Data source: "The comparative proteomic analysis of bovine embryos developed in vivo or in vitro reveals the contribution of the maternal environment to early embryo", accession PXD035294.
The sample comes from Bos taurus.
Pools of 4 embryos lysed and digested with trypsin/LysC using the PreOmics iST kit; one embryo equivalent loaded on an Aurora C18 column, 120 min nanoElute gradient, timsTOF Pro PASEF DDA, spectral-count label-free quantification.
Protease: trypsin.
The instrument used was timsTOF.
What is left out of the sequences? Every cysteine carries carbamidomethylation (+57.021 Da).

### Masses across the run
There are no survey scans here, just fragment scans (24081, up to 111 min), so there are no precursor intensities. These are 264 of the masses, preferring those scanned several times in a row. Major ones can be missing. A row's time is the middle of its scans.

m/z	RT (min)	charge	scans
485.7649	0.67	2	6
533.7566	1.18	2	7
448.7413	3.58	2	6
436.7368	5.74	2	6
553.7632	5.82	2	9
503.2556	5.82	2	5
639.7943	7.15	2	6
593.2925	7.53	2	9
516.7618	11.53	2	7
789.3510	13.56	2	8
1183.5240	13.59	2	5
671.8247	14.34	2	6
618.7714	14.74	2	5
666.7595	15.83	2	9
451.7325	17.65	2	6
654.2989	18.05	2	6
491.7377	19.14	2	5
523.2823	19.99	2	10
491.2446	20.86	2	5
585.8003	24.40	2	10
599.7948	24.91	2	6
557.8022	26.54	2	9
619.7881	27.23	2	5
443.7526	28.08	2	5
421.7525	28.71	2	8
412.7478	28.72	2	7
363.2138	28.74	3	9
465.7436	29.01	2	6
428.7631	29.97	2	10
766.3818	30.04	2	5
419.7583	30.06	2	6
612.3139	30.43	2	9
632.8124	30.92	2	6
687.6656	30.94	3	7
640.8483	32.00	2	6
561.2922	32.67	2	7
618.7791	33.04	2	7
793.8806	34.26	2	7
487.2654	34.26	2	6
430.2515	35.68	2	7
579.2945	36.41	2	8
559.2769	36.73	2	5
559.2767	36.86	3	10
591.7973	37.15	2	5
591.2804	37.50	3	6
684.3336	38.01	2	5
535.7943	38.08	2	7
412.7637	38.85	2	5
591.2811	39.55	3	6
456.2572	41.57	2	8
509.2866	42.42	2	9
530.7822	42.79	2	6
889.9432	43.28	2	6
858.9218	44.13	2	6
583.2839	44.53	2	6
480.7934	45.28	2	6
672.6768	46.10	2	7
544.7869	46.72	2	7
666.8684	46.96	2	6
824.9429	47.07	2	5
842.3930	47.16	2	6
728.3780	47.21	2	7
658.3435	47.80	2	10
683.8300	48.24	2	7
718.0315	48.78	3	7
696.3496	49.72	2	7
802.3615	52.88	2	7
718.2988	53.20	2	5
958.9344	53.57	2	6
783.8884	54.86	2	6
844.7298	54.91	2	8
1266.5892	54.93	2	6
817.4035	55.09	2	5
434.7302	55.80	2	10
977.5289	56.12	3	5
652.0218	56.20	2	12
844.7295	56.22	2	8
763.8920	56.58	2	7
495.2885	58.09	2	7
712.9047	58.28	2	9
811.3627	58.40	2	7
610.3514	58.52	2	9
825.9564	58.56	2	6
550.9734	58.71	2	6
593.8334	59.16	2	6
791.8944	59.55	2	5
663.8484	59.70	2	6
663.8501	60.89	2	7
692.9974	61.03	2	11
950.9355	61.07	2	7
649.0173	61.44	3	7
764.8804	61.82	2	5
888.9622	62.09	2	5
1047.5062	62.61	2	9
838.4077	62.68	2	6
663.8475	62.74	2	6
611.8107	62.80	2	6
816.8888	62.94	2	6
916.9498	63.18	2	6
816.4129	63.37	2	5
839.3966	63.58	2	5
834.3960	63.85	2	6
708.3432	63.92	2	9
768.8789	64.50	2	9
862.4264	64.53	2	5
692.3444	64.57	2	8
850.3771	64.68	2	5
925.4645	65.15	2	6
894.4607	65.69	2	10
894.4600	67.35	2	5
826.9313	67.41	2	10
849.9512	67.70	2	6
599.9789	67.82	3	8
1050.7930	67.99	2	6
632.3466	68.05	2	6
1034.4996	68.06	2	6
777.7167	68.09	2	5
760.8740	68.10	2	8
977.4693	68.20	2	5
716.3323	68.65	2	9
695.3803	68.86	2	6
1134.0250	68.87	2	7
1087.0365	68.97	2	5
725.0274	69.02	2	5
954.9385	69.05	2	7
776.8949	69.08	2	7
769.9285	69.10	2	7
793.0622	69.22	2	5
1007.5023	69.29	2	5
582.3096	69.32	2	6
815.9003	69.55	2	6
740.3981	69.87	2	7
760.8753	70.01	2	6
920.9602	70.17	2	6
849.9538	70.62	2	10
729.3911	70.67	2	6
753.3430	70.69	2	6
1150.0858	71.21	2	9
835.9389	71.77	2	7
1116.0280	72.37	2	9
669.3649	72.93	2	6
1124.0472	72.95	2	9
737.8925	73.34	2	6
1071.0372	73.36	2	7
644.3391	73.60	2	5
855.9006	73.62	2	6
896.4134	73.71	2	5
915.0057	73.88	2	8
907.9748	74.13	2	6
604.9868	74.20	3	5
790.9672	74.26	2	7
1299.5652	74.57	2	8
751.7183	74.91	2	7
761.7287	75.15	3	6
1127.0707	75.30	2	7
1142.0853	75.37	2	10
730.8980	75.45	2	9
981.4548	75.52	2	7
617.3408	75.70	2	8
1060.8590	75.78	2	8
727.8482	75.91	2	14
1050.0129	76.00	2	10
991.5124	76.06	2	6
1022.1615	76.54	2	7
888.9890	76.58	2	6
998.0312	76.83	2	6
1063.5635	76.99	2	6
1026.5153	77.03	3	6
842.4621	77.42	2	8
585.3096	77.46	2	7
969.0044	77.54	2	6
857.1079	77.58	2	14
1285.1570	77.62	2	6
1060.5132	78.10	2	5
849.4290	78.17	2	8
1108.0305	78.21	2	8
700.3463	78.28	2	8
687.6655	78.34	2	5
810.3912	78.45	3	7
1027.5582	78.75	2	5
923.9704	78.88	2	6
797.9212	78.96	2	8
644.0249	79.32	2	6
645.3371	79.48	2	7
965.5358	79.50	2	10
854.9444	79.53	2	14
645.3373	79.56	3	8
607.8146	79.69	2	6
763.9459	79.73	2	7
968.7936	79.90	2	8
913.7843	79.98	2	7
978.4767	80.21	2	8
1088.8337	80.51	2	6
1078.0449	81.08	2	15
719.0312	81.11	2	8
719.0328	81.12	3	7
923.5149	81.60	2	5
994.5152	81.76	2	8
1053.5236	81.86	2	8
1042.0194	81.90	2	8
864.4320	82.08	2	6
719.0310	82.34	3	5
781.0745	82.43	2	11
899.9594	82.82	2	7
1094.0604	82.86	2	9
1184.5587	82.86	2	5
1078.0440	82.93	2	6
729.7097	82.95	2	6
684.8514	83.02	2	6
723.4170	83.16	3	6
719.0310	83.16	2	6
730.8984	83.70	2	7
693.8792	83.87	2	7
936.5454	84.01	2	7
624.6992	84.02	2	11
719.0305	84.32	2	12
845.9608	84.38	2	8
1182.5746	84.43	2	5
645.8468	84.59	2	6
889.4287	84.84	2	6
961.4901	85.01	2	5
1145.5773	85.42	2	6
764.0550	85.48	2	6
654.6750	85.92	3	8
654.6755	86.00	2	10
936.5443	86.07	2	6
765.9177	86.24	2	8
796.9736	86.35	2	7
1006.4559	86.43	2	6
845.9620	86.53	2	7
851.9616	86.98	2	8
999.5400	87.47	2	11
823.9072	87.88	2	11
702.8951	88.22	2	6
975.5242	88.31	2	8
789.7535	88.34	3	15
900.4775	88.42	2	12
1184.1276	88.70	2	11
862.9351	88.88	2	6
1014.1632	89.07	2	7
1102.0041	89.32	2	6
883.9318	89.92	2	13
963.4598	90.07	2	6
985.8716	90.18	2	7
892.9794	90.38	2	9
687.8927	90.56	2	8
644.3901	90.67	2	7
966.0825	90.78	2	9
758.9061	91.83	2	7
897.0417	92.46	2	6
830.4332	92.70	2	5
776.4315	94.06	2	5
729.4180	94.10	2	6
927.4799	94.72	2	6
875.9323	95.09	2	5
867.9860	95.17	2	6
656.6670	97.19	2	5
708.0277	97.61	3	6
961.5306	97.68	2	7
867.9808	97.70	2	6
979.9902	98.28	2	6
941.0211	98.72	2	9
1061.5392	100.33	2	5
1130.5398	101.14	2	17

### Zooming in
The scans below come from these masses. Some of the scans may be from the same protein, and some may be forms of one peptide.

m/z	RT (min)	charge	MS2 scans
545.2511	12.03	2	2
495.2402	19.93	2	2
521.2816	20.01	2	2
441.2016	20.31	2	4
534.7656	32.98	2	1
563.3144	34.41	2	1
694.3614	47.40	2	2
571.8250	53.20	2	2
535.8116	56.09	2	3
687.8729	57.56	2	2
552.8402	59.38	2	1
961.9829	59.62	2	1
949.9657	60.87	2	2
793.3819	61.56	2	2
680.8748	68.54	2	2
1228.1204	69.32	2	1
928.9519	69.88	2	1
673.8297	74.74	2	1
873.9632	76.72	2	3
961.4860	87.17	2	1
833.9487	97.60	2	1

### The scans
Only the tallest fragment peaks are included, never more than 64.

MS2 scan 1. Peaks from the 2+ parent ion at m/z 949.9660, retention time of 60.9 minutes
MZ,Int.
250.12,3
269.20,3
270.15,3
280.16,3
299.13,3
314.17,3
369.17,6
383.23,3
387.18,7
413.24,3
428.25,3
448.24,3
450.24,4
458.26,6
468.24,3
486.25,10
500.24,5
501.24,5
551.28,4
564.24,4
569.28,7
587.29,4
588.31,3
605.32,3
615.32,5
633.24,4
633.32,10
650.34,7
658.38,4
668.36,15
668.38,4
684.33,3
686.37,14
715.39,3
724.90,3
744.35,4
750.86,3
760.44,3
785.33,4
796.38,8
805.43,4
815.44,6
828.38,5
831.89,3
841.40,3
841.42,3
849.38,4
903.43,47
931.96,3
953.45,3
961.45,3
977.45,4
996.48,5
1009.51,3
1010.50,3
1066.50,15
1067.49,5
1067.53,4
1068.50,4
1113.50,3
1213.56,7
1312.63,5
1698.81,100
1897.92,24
Fragment assignments: 448.24: y_4; 903.43: y_9; 1066.50: y_10 +Y; 1213.56: y_11 +F; 1312.63: y_12 +V; 750.86: y_14^2+ +ST; 1698.81: y_16 +PT; 486.25: b_5; 587.29: b_6 +T; 686.37: b_7 +V; 996.48: b_9 +FY; 841.40: y_16-NH3^2+; 280.16: b_3-H2O; 468.24: b_5-H2O; 569.28: b_6-H2O; 668.36: b_7-H2O; 458.26: a_5; 633.32: internal PTSTVF
Proposed sequence: SIPTSTVFYPSDGVATEK
Reliability: 0.90
Close rivals: nothing close
Source protein: Transketolase (TKT, A7Z014)

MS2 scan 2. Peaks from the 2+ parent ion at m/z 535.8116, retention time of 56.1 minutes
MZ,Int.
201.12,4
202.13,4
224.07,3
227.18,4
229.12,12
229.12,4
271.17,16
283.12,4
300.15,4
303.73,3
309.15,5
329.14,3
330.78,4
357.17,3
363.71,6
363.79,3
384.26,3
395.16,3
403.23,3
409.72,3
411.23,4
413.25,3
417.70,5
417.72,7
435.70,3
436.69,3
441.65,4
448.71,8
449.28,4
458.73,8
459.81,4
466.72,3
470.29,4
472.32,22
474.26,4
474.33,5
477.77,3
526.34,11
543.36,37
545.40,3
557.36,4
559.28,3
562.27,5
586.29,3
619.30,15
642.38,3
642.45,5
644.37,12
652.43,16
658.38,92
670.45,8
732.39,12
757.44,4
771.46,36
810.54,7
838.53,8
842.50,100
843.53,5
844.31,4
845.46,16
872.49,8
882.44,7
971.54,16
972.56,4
Fragment assignments: 472.32: y_4; 543.36: y_5 +A; 658.38: y_6 +D; 771.46: y_7 +I; 842.50: y_8 +A; 971.54: y_9 +E; 229.12: b_2 +VE; 300.15: b_3 +A; 271.17: y_2-NH3; 384.26: y_3-NH3; 413.25: y_8-NH3^2+; 477.77: y_9-NH3^2+
Proposed sequence: VEAIDAALLR
Reliability: 0.99
Close rivals: nothing close
Source protein: Dystonin (DST, A0AAA9SCC2)

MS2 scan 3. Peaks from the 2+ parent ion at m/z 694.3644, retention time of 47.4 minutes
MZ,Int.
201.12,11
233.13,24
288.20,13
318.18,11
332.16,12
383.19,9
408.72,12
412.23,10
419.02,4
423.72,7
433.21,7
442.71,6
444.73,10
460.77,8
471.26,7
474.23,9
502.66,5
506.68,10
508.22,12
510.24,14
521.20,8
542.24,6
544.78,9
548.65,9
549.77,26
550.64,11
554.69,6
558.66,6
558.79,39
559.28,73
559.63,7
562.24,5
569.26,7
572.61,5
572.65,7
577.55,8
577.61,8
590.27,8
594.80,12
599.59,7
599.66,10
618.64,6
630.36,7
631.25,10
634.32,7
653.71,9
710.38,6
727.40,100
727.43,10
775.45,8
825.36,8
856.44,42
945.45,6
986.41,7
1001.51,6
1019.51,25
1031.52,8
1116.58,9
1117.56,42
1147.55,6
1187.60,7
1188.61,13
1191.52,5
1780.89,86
Fragment assignments: 288.20: y_2 +LR; 630.36: y_5 +VDQ; 727.40: y_6 +P; 856.44: y_7 +E; 1019.51: y_8 +Y; 1116.58: y_9 +P; 558.79: y_9^2+; 1187.60: y_10 +A; 710.38: y_6-NH3; 1001.51: y_8-H2O; 549.77: y_9-H2O^2+; 332.16: internal APY; 433.21: internal TAPY
Proposed sequence: VTAPYEPVDQLR
Reliability: 0.99
Close rivals: nothing close
Source protein: Zonadhesin (ZAN, A0AAA9TEG3)

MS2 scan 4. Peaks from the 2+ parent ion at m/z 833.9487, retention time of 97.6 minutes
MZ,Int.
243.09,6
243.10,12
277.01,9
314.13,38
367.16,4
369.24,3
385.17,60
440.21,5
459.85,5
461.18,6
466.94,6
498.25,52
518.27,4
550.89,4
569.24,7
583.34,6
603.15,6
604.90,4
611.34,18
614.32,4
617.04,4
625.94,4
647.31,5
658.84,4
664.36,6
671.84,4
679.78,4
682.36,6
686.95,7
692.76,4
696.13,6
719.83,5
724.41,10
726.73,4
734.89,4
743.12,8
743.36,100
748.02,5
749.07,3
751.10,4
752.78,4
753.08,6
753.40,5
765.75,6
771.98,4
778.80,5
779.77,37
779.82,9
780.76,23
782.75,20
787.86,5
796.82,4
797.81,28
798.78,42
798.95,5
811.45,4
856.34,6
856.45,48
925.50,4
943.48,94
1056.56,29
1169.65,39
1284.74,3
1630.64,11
Fragment assignments: 743.36: y_7; 856.45: y_8 +L; 943.48: y_9 +S; 1056.56: y_10 +L; 1169.65: y_11 +L; 243.10: b_2 +[+42.0106]-AE; 314.13: b_3 +A; 385.17: b_4 +A; 498.25: b_5 +L; 611.34: b_6 +L; 724.41: b_7 +L; 811.45: b_8 +S; 367.16: b_4-H2O; 583.34: a_6; 369.24: internal AALL; 440.21: internal PEAAA
Proposed sequence: [+42.0106]-AEAALLLSLPEAAAER
Reliability: 0.99
Close rivals: nothing close
Source protein: Conserved oligomeric Golgi complex subunit 3 (COG3, E1BGA6)

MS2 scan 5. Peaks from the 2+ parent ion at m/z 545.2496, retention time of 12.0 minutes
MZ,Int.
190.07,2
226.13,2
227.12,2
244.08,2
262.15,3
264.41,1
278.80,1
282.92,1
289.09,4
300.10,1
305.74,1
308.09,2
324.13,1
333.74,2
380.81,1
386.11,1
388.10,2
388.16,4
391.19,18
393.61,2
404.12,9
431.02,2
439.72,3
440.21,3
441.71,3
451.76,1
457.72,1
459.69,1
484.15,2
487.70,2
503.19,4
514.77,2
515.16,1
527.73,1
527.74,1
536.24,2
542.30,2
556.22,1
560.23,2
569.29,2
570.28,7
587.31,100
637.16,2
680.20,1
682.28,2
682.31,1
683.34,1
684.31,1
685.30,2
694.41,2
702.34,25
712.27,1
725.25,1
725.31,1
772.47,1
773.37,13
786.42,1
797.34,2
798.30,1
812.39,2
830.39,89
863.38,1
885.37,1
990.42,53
Fragment assignments: 262.15: y_2 +SR; 391.19: y_3 +E; 587.31: y_5 +PV; 702.34: y_6 +D; 773.37: y_7 +A; 830.39: y_8 +G; 990.42: y_9 +C; 388.16: b_4; 503.19: b_5 +D; 569.29: y_5-H2O; 570.28: y_5-NH3; 812.39: y_8-H2O; 536.24: prec-H2O^2+; 289.09: internal CGA; 404.12: internal CGAD
Proposed sequence: VCGADPVESR
Reliability: 0.99
Close rivals: nothing close
Source protein: Protein-arginine deiminase (PADI6, A0AAA9TGP5)

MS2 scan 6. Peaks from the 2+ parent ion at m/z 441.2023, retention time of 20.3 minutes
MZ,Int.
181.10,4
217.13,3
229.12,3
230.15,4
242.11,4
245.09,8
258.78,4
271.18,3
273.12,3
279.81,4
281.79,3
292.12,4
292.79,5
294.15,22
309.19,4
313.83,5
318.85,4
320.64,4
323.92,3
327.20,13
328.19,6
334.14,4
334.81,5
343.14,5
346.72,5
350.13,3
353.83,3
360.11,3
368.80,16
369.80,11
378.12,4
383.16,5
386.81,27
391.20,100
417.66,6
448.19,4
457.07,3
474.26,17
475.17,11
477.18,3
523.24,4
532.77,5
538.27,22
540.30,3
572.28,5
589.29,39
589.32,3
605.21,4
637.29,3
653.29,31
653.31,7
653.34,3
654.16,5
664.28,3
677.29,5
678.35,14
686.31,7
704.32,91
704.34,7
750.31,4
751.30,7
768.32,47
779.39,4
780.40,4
Fragment assignments: 294.15: y_2 +M[+15.9949]K; 391.20: y_3 +P; 538.27: y_4 +F; 653.29: y_5 +D; 768.32: y_6 +D; 229.12: b_2 +LD; 230.15: y_2-CH4SO; 327.20: y_3-CH4SO; 474.26: y_4-CH4SO; 589.29: y_5-CH4SO; 704.32: y_6-CH4SO; 750.31: y_6-H2O; 751.30: y_6-NH3; 378.12: internal DDF
Proposed sequence: LDDFPM[+15.9949]K
Reliability: 0.99
Close rivals: nothing close
Source protein: Protein-arginine deiminase (PADI6, A0AAA9TGP5)

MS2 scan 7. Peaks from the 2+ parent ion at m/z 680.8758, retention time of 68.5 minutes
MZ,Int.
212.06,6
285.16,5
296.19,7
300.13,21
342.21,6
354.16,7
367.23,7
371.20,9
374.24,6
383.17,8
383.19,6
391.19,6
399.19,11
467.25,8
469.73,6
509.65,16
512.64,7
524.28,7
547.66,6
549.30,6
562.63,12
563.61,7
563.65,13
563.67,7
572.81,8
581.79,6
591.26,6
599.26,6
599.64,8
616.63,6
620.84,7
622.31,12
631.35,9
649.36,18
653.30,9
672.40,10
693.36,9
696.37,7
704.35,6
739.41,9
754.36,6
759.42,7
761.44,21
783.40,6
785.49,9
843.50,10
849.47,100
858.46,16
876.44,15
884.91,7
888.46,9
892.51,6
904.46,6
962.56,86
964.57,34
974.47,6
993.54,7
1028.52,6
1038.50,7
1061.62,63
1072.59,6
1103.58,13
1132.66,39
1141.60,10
Fragment assignments: 649.36: y_5; 849.47: y_7 +SL; 962.56: y_8 +I; 1061.62: y_9 +V; 1132.66: y_10 +A; 300.13: b_3 +NNA; 399.19: b_4 +V; 631.35: y_5-H2O; 212.06: b_2-NH3; 371.20: a_4
Proposed sequence: NNAVISLPLTYR
Reliability: 0.90
Close rivals: nothing close
Source protein: Zonadhesin (ZAN, A0AAA9TEG3)

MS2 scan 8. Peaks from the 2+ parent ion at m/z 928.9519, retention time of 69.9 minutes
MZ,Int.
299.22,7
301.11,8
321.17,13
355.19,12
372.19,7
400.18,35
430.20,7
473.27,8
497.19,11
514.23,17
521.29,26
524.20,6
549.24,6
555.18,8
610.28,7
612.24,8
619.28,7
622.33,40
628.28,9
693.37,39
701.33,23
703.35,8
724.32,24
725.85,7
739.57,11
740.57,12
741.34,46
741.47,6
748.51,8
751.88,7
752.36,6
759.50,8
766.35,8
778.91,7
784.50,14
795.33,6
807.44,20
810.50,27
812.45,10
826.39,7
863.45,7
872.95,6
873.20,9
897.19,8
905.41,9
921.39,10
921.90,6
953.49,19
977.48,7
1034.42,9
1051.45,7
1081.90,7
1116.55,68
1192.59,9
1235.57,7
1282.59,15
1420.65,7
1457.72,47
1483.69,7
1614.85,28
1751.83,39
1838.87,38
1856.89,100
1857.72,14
Fragment assignments: 321.17: y_3 +SSK; 521.29: y_5 +TV; 622.33: y_6 +T; 693.37: y_7 +A; 953.49: y_9 +M[+15.9949]L; 1116.55: y_10 +Y; 1457.72: y_13 +NNI; 778.91: y_14^2+ +V; 301.11: b_3 +NAD; 400.18: b_4 +V; 514.23: b_5 +N; 628.28: b_6 +N; 741.34: b_7 +I; 1051.45: b_9 +YM[+15.9949]; 1235.57: b_11 +LA; 497.19: b_5-NH3; 724.32: b_7-NH3; 1034.42: b_9-NH3; 1420.65: b_13-NH3; 1856.89: prec
Proposed sequence: NADVNNIYM[+15.9949]LATTVSSK
Reliability: 0.99
Close rivals: nothing close
Source protein: PGM2L1 protein (PGM2L1, A5PKH8)

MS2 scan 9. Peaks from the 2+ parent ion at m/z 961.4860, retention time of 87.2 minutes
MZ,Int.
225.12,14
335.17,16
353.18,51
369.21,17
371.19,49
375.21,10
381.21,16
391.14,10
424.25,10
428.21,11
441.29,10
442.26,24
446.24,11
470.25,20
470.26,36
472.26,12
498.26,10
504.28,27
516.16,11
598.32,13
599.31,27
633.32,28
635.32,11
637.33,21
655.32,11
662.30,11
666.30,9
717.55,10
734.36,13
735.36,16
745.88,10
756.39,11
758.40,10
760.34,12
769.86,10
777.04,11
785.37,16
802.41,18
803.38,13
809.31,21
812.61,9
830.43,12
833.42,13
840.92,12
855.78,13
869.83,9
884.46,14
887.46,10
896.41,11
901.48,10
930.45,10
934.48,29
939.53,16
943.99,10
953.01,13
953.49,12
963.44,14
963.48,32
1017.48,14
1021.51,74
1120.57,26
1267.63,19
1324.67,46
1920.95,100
Fragment assignments: 504.28: y_4; 633.32: y_5 +E; 734.36: y_6 +T; 833.42: y_7 +V; 934.48: y_8 +T; 1021.51: y_9 +S; 1120.57: y_10 +V; 1267.63: y_11 +F; 1324.67: y_12 +G; 371.19: b_3 +ELQ; 470.26: b_4 +V; 598.32: b_5 +Q; 655.32: b_6 +G; 802.41: b_7 +F; 901.48: b_8 +V; 225.12: b_2-H2O; 353.18: b_3-H2O; 637.33: b_6-H2O; 785.37: b_7-NH3; 884.46: b_8-NH3; 442.26: a_4
Proposed sequence: ELQVQGFVSTVTELSER
Reliability: 0.99
Close rivals: nothing close
Source protein: Protein-arginine deiminase (PADI6, A0AAA9TGP5)

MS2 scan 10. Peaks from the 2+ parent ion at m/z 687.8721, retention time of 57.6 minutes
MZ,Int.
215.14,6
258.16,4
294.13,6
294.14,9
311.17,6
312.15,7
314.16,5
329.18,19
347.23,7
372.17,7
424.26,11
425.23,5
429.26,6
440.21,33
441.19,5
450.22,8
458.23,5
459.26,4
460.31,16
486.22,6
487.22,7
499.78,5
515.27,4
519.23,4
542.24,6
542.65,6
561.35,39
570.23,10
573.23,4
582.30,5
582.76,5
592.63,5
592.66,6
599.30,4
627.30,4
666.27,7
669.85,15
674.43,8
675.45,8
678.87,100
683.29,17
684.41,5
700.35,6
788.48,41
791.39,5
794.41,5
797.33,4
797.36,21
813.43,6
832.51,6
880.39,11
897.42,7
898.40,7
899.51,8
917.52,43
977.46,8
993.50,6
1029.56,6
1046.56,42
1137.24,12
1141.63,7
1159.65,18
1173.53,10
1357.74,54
Fragment assignments: 347.23: y_3 +LSK; 460.31: y_4 +I; 561.35: y_5 +T; 674.43: y_6 +I; 788.48: y_7 +N; 917.52: y_8 +E; 459.26: y_8^2+; 1046.56: y_9 +E; 1159.65: y_10 +L; 329.18: b_3 +QSL; 458.23: b_4 +E; 899.51: y_8-H2O; 515.27: y_9-NH3^2+; 1141.63: y_10-H2O; 311.17: b_3-H2O; 312.15: b_3-NH3; 440.21: b_4-H2O; 441.19: b_4-NH3; 570.23: b_5-NH3; 683.29: b_6-H2O; 797.36: b_7-NH3; 897.42: b_8-H2O; 898.40: b_8-NH3; 678.87: prec-H2O^2+; 372.17: internal LEE; 486.22: internal LEEN
Proposed sequence: QSLEENITILSK
Reliability: 0.99
Close rivals: nothing close
Source protein: Hyaluronan mediated motility receptor (HMMR, F1N331)

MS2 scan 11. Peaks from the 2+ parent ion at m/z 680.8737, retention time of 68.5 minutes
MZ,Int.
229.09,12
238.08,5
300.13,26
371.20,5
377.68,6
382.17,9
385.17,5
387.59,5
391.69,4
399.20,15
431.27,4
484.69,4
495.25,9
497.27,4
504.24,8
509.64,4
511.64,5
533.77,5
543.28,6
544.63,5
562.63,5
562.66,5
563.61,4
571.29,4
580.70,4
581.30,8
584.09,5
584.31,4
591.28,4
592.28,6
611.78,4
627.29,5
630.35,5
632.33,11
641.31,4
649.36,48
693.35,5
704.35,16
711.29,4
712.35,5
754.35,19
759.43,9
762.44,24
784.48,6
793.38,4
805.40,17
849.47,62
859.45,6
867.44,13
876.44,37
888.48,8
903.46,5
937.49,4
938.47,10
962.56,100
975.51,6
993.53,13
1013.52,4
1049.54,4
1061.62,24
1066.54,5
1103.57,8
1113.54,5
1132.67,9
The same precursor as scan 7 and at about the same time. Shared peaks include that scan's b_3, b_4, y_5, y_7, y_8, y_9 and y_10.
Fragment assignments: 649.36: y_5; 762.44: y_6 +L; 849.47: y_7 +S; 962.56: y_8 +I; 1061.62: y_9 +V; 1132.67: y_10 +A; 229.09: b_2 +NN; 300.13: b_3 +A; 399.20: b_4 +V; 632.33: y_5-NH3; 382.17: b_4-NH3; 495.25: b_5-NH3; 581.30: b_6-H2O
Proposed sequence: NNAVISLPLTYR
Reliability: 0.99
Close rivals: nothing close
Source protein: Zonadhesin (ZAN, A0AAA9TEG3)

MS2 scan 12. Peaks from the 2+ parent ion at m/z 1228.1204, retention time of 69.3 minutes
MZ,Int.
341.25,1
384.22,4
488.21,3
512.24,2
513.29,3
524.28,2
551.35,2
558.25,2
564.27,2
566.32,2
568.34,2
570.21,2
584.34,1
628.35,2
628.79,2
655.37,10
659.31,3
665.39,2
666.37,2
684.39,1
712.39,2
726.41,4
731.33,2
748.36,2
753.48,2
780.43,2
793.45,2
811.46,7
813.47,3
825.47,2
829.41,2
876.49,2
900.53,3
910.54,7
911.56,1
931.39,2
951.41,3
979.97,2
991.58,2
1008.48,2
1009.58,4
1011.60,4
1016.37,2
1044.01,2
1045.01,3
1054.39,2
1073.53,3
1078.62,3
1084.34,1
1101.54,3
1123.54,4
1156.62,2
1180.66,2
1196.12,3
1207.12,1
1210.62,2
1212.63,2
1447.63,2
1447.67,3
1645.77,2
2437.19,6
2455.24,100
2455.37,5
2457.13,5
Fragment assignments: 558.25: y_4; 659.31: y_5 +T; 829.41: y_7 +LG; 979.97: y_19^2+; 1044.01: y_20^2+ +Q; 584.34: b_6; 655.37: b_7 +A; 712.39: b_8 +G; 811.46: b_9 +V; 910.54: b_10 +V; 566.32: b_6-H2O; 793.45: b_9-H2O; 991.58: b_11-H2O; 1078.62: b_12-H2O; 1196.12: prec-CH4SO^2+; 2455.24: prec
Proposed sequence: IAALQSAGVVVSM[+15.9949]SPAQLGTTM[+15.9949]YK
Reliability: 0.90
Close rivals: nothing close
Source protein: Succinate--CoA ligase [ADP/GDP-forming] subunit alpha, mitochondrial (SUCLG1, Q58DR8)

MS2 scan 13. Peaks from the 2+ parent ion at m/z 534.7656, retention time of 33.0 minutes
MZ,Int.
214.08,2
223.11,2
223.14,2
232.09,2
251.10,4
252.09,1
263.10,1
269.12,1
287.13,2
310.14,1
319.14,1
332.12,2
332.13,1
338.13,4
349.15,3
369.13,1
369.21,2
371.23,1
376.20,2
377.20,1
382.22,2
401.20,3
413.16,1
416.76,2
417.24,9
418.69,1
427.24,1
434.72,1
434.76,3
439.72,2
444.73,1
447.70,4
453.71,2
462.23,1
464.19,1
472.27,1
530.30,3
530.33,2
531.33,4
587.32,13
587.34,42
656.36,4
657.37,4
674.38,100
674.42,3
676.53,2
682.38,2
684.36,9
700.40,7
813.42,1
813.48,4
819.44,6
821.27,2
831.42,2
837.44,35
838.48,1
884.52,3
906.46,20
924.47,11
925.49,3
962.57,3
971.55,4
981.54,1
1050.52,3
Fragment assignments: 417.24: y_3 +LER; 530.33: y_4 +L; 587.34: y_5 +G; 674.38: y_6 +S; 837.44: y_7 +Y; 924.47: y_8 +S; 232.09: b_3 +GSS; 287.13: y_2-NH3; 656.36: y_6-H2O; 906.46: y_8-H2O; 214.08: b_3-H2O; 251.10: internal SY; 338.13: internal SSY
Proposed sequence: GSSYSGLLER
Reliability: 0.99
Close rivals: nothing close
Source protein: NAD kinase 2, mitochondrial (NADK2, A0A3Q1LR42)

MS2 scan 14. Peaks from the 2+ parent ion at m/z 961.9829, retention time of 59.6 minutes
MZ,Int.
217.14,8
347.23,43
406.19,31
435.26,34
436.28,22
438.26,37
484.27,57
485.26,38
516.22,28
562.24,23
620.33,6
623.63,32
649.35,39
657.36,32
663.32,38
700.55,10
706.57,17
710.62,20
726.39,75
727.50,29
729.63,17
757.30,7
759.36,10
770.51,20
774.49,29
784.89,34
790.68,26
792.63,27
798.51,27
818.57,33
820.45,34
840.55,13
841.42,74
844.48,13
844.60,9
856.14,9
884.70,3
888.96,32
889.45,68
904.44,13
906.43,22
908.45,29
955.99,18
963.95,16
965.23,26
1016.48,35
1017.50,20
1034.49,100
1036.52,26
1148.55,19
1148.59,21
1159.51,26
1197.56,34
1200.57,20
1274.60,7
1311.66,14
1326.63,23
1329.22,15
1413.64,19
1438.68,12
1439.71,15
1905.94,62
Fragment assignments: 347.23: y_3 +SLK; 649.35: y_6 +TNS; 906.43: y_8 +EQ; 1034.49: y_9 +Q; 1197.56: y_10 +Y; 663.32: y_11^2+ +Q; 1438.68: y_12 +I; 485.26: b_4; 726.39: b_6 +IQ; 889.45: b_7 +Y; 1274.60: b_10 +QEQ; 1016.48: y_9-H2O; 1017.50: y_9-NH3; 484.27: internal LEIQ
Proposed sequence: LELEIQYQEQTNSSLK
Reliability: 0.90
Close rivals: nothing close
Source protein: SKA complex subunit 1 (SKA1, Q0V7M7)

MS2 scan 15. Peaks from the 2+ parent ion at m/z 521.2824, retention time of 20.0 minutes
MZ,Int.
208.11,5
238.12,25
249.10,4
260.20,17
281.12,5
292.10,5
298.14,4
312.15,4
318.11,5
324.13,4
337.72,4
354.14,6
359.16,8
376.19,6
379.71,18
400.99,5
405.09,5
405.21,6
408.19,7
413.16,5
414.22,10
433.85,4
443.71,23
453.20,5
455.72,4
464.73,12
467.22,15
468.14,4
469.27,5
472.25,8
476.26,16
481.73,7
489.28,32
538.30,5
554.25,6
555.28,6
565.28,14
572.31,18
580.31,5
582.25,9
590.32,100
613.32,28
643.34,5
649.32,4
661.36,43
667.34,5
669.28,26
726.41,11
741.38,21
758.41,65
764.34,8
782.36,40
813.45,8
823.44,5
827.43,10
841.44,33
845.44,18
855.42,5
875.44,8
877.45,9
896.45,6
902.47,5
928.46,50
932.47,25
Fragment assignments: 260.20: y_2 +LK; 476.26: y_4 +TD; 613.32: y_5 +H; 726.41: y_6 +L; 841.44: y_7 +D; 928.46: y_8 +S; 464.73: y_8^2+; 667.34: b_6; 782.36: b_7 +D; 823.44: y_7-H2O; 298.14: b_3-H2O; 649.32: b_6-H2O; 764.34: b_7-H2O; 877.45: b_8-H2O; 467.22: internal DLHT
Proposed sequence: LSDLHTDLK
Reliability: 0.99
Close rivals: nothing close
Source protein: LDL receptor related protein associated protein 1 (LRPAP1, A0A3Q1MD85)

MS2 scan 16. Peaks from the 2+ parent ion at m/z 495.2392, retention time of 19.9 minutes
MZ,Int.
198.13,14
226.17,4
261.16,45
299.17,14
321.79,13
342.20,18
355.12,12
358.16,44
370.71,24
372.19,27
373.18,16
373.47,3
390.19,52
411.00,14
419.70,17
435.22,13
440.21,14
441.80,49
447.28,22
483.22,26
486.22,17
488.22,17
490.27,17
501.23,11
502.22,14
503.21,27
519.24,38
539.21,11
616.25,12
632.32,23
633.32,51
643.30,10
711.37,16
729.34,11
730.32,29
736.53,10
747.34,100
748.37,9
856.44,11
Fragment assignments: 261.16: y_2 +NK; 390.19: y_3 +E; 519.24: y_4 +E; 632.32: y_5 +L; 747.34: y_6 +D; 358.16: b_3 +ELD; 729.34: b_6 +LEE; 372.19: y_3-H2O; 373.18: y_3-NH3; 501.23: y_4-H2O; 502.22: y_4-NH3; 730.32: y_6-NH3; 342.20: internal LDL; 486.22: internal LEEN
Proposed sequence: ELDLEENK
Reliability: 0.99
Close rivals: nothing close
Source protein: Leucine-rich repeat protein SHOC-2 (SHOC2, A6QLV3)

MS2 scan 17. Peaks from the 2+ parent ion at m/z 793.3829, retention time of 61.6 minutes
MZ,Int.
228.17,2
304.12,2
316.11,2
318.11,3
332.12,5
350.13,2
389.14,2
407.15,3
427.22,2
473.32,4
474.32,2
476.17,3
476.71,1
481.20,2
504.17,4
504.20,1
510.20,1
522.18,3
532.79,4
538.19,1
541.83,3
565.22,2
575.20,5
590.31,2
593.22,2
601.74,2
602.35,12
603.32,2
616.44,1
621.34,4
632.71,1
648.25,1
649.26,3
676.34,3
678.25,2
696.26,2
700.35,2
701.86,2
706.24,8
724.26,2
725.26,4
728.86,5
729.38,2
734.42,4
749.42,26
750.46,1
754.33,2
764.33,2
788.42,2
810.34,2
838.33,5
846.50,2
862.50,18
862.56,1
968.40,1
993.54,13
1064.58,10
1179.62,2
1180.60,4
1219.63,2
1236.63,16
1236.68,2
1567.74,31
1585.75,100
Fragment assignments: 473.32: y_4; 602.35: y_5 +E; 749.42: y_6 +F; 862.50: y_7 +L; 993.54: y_8 +M; 1064.58: y_9 +A; 532.79: y_9^2+; 1179.62: y_10 +D; 590.31: y_10^2+; 1236.63: y_11 +G; 700.35: y_12^2+ +Y; 728.86: y_13^2+ +G; 350.13: b_3 +EGY; 407.15: b_4 +G; 522.18: b_5 +D; 593.22: b_6 +A; 724.26: b_7 +M; 332.12: b_3-H2O; 389.14: b_4-H2O; 504.17: b_5-H2O; 575.20: b_6-H2O; 706.24: b_7-H2O; 565.22: a_6; 696.26: a_7; 1585.75: prec; 318.11: internal DAM
Proposed sequence: EGYGDAMLFEGLRK
Reliability: 0.99
Close rivals: nothing close
Source protein: Protein-arginine deiminase (PADI6, A0AAA9TGP5)

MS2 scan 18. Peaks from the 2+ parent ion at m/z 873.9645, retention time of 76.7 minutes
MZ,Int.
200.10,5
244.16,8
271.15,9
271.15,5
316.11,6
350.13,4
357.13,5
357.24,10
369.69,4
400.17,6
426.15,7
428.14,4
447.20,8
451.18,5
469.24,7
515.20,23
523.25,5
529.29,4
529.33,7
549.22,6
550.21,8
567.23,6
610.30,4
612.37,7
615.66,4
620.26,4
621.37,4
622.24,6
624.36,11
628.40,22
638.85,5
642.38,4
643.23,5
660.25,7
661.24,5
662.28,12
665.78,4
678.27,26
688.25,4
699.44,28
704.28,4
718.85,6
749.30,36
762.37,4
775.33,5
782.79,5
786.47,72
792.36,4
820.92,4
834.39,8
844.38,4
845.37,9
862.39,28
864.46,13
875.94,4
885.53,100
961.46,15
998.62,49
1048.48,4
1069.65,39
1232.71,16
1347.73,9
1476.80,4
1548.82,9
Fragment assignments: 244.16: y_2 +PK; 357.24: y_3 +L; 529.33: y_5 +AT; 628.40: y_6 +V; 699.44: y_7 +A; 786.47: y_8 +S; 885.53: y_9 +V; 998.62: y_10 +L; 1069.65: y_11 +A; 1232.71: y_12 +Y; 1347.73: y_13 +D; 1476.80: y_14 +E; 200.10: b_2 +AQ; 400.17: b_4 +AE; 515.20: b_5 +D; 678.27: b_6 +Y; 749.30: b_7 +A; 862.39: b_8 +L; 961.46: b_9 +V; 1048.48: b_10 +S; 660.25: b_6-H2O; 661.24: b_6-NH3; 844.38: b_8-H2O; 845.37: b_8-NH3; 834.39: a_8; 316.11: internal AED
Proposed sequence: AQAEDYALVSAVATLPK
Reliability: 0.99
Close rivals: nothing close
Source protein: Methionine--tRNA ligase, mitochondrial (MARS2, A6H7E1)

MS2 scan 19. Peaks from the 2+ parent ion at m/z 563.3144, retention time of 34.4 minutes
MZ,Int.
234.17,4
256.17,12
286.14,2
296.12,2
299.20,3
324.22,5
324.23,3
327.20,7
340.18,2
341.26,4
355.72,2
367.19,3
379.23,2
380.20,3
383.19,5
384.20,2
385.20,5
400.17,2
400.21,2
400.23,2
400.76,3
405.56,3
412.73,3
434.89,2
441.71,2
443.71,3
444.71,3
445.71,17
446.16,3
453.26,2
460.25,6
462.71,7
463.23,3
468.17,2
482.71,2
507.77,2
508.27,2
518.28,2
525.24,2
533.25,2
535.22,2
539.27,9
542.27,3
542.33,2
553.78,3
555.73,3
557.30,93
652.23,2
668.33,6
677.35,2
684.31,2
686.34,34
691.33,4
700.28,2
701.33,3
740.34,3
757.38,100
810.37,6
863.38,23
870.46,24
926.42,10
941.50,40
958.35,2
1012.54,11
Fragment assignments: 460.25: y_4; 557.30: y_5 +P; 686.34: y_6 +E; 757.38: y_7 +A; 870.46: y_8 +I; 941.50: y_9 +A; 1012.54: y_10 +A; 256.17: b_3 +LAA; 668.33: y_6-H2O; 740.34: y_7-NH3; 327.20: internal AAIA; 383.19: internal EPGV; 385.20: internal AIAE
Proposed sequence: LAAIAEPGVER
Reliability: 0.99
Close rivals: nothing close
Source protein: Proteasome subunit beta type-6 (PSMB6, Q3MHN0)

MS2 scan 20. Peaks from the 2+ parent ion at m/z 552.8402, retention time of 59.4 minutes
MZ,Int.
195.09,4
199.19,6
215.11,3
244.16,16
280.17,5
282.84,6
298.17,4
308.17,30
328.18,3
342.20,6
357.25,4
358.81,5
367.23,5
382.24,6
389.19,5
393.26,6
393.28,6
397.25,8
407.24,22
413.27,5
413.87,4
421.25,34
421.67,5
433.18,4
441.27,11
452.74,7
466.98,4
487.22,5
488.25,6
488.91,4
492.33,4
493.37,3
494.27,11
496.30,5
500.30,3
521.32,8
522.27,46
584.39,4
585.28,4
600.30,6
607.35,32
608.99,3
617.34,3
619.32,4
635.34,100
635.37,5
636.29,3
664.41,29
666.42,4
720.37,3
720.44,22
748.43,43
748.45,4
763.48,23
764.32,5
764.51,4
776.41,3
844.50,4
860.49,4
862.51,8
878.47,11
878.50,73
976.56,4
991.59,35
Fragment assignments: 244.16: y_2 +PK; 357.25: y_3 +I; 664.41: y_6 +LGH; 763.48: y_7 +V; 382.24: y_7^2+; 878.50: y_8 +D; 991.59: y_9 +L; 496.30: y_9^2+; 342.20: b_3 +ILD; 441.27: b_4 +V; 748.43: b_7 +LGH; 860.49: y_8-H2O; 413.27: a_4; 720.44: a_7; 308.17: internal LGH; 328.18: internal LDV; 407.24: internal VLGH; 421.25: internal LGHI
Proposed sequence: ILDVLGHIPK
Reliability: 0.99
Close rivals: nothing close
Source protein: NADH dehydrogenase [ubiquinone] 1 alpha subcomplex subunit 5 (NDUFA5, P23935)

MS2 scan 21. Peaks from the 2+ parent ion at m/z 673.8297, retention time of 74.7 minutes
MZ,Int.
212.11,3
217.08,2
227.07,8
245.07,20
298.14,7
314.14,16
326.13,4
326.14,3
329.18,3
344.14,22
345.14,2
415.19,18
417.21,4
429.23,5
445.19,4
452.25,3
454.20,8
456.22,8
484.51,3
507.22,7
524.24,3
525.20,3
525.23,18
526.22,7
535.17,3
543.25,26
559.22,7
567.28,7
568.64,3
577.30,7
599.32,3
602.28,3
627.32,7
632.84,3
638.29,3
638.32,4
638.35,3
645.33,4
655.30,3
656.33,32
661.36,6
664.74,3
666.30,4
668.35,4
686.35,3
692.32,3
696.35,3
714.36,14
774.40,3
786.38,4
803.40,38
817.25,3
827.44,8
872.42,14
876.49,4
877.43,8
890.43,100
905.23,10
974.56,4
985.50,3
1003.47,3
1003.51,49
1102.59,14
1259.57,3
Fragment assignments: 314.14: y_3 +HSA; 415.19: y_4 +T; 543.25: y_5 +Q; 656.33: y_6 +I; 803.40: y_7 +F; 890.43: y_8 +S; 1003.51: y_9 +L; 1102.59: y_10 +V; 245.07: b_2 +ED; 344.14: b_3 +V; 525.23: y_5-H2O; 526.22: y_5-NH3; 638.32: y_6-H2O; 872.42: y_8-H2O; 985.50: y_9-H2O; 326.13: b_3-H2O; 217.08: a_2; 326.14: internal THS; 454.20: internal QTHS
Proposed sequence: EDVLSFIQTHSA
Reliability: 0.99
Close rivals: nothing close
Source protein: Cap-specific mRNA (nucleoside-2'-O-)-methyltransferase 1 (CMTR1, A2VE39)

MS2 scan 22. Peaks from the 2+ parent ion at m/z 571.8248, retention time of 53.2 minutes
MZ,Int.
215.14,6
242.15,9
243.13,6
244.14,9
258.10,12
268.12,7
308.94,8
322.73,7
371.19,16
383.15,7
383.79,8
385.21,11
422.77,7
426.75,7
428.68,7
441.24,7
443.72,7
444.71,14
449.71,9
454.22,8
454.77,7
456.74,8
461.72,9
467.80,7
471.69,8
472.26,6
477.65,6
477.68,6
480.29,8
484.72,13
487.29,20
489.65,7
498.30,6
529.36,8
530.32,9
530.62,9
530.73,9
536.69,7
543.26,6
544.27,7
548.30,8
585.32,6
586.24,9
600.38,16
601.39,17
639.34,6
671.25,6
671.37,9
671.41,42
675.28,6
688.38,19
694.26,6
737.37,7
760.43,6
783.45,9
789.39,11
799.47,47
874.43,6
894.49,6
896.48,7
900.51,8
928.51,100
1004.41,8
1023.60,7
Fragment assignments: 487.29: y_4; 600.38: y_5 +L; 671.41: y_6 +A; 799.47: y_7 +Q; 928.51: y_8 +E; 215.14: b_2 +TL; 1023.60: y_9-H2O; 454.22: b_4-H2O; 639.34: b_6-NH3; 371.19: internal LEQ; 441.24: internal QALQ
Proposed sequence: TLEQALQLAR
Reliability: 0.99
Close rivals: nothing close
Source protein: Dystonin (DST, A0AAA9SCC2)

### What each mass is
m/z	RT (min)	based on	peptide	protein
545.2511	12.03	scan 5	VCGADPVESR	PADI6
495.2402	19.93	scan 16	ELDLEENK	SHOC2
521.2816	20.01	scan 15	LSDLHTDLK	LRPAP1
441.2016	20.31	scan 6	LDDFPM[+15.9949]K	PADI6
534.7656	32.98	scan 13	GSSYSGLLER	NADK2
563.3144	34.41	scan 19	LAAIAEPGVER	PSMB6
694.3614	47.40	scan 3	VTAPYEPVDQLR	ZAN
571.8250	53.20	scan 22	TLEQALQLAR	DST
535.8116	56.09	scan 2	VEAIDAALLR	DST
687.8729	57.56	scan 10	QSLEENITILSK	HMMR
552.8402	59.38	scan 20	ILDVLGHIPK	NDUFA5
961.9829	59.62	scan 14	LELEIQYQEQTNSSLK	SKA1
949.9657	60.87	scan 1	SIPTSTVFYPSDGVATEK	TKT
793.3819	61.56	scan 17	EGYGDAMLFEGLRK	PADI6
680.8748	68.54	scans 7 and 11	NNAVISLPLTYR	ZAN
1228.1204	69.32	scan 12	IAALQSAGVVVSM[+15.9949]SPAQLGTTM[+15.9949]YK	SUCLG1
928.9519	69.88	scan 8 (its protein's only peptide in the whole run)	NADVNNIYM[+15.9949]LATTVSSK	PGM2L1 (rests on one peptide)
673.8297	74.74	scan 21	EDVLSFIQTHSA	CMTR1
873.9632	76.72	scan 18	AQAEDYALVSAVATLPK	MARS2
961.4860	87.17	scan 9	ELQVQGFVSTVTELSER	PADI6
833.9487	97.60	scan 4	[+42.0106]-AEAALLLSLPEAAAER	COG3

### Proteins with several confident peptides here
- Scans 2 and 22: 2 peptides of Dystonin (DST, A0AAA9SCC2). These scans cover residues 5795-5804 and 5902-5911 of its 7665 residues.
- Scans 3, 7 and 11: 2 peptides of Zonadhesin (ZAN, A0AAA9TEG3). These scans cover residues 2320-2331 and 2355-2366 of its 2686 residues.
- Scans 5, 6, 9 and 17: 4 peptides of Protein-arginine deiminase (PADI6, A0AAA9TGP5). These scans cover residues 52-61, 316-332, 379-385 and 514-527 of its 688 residues.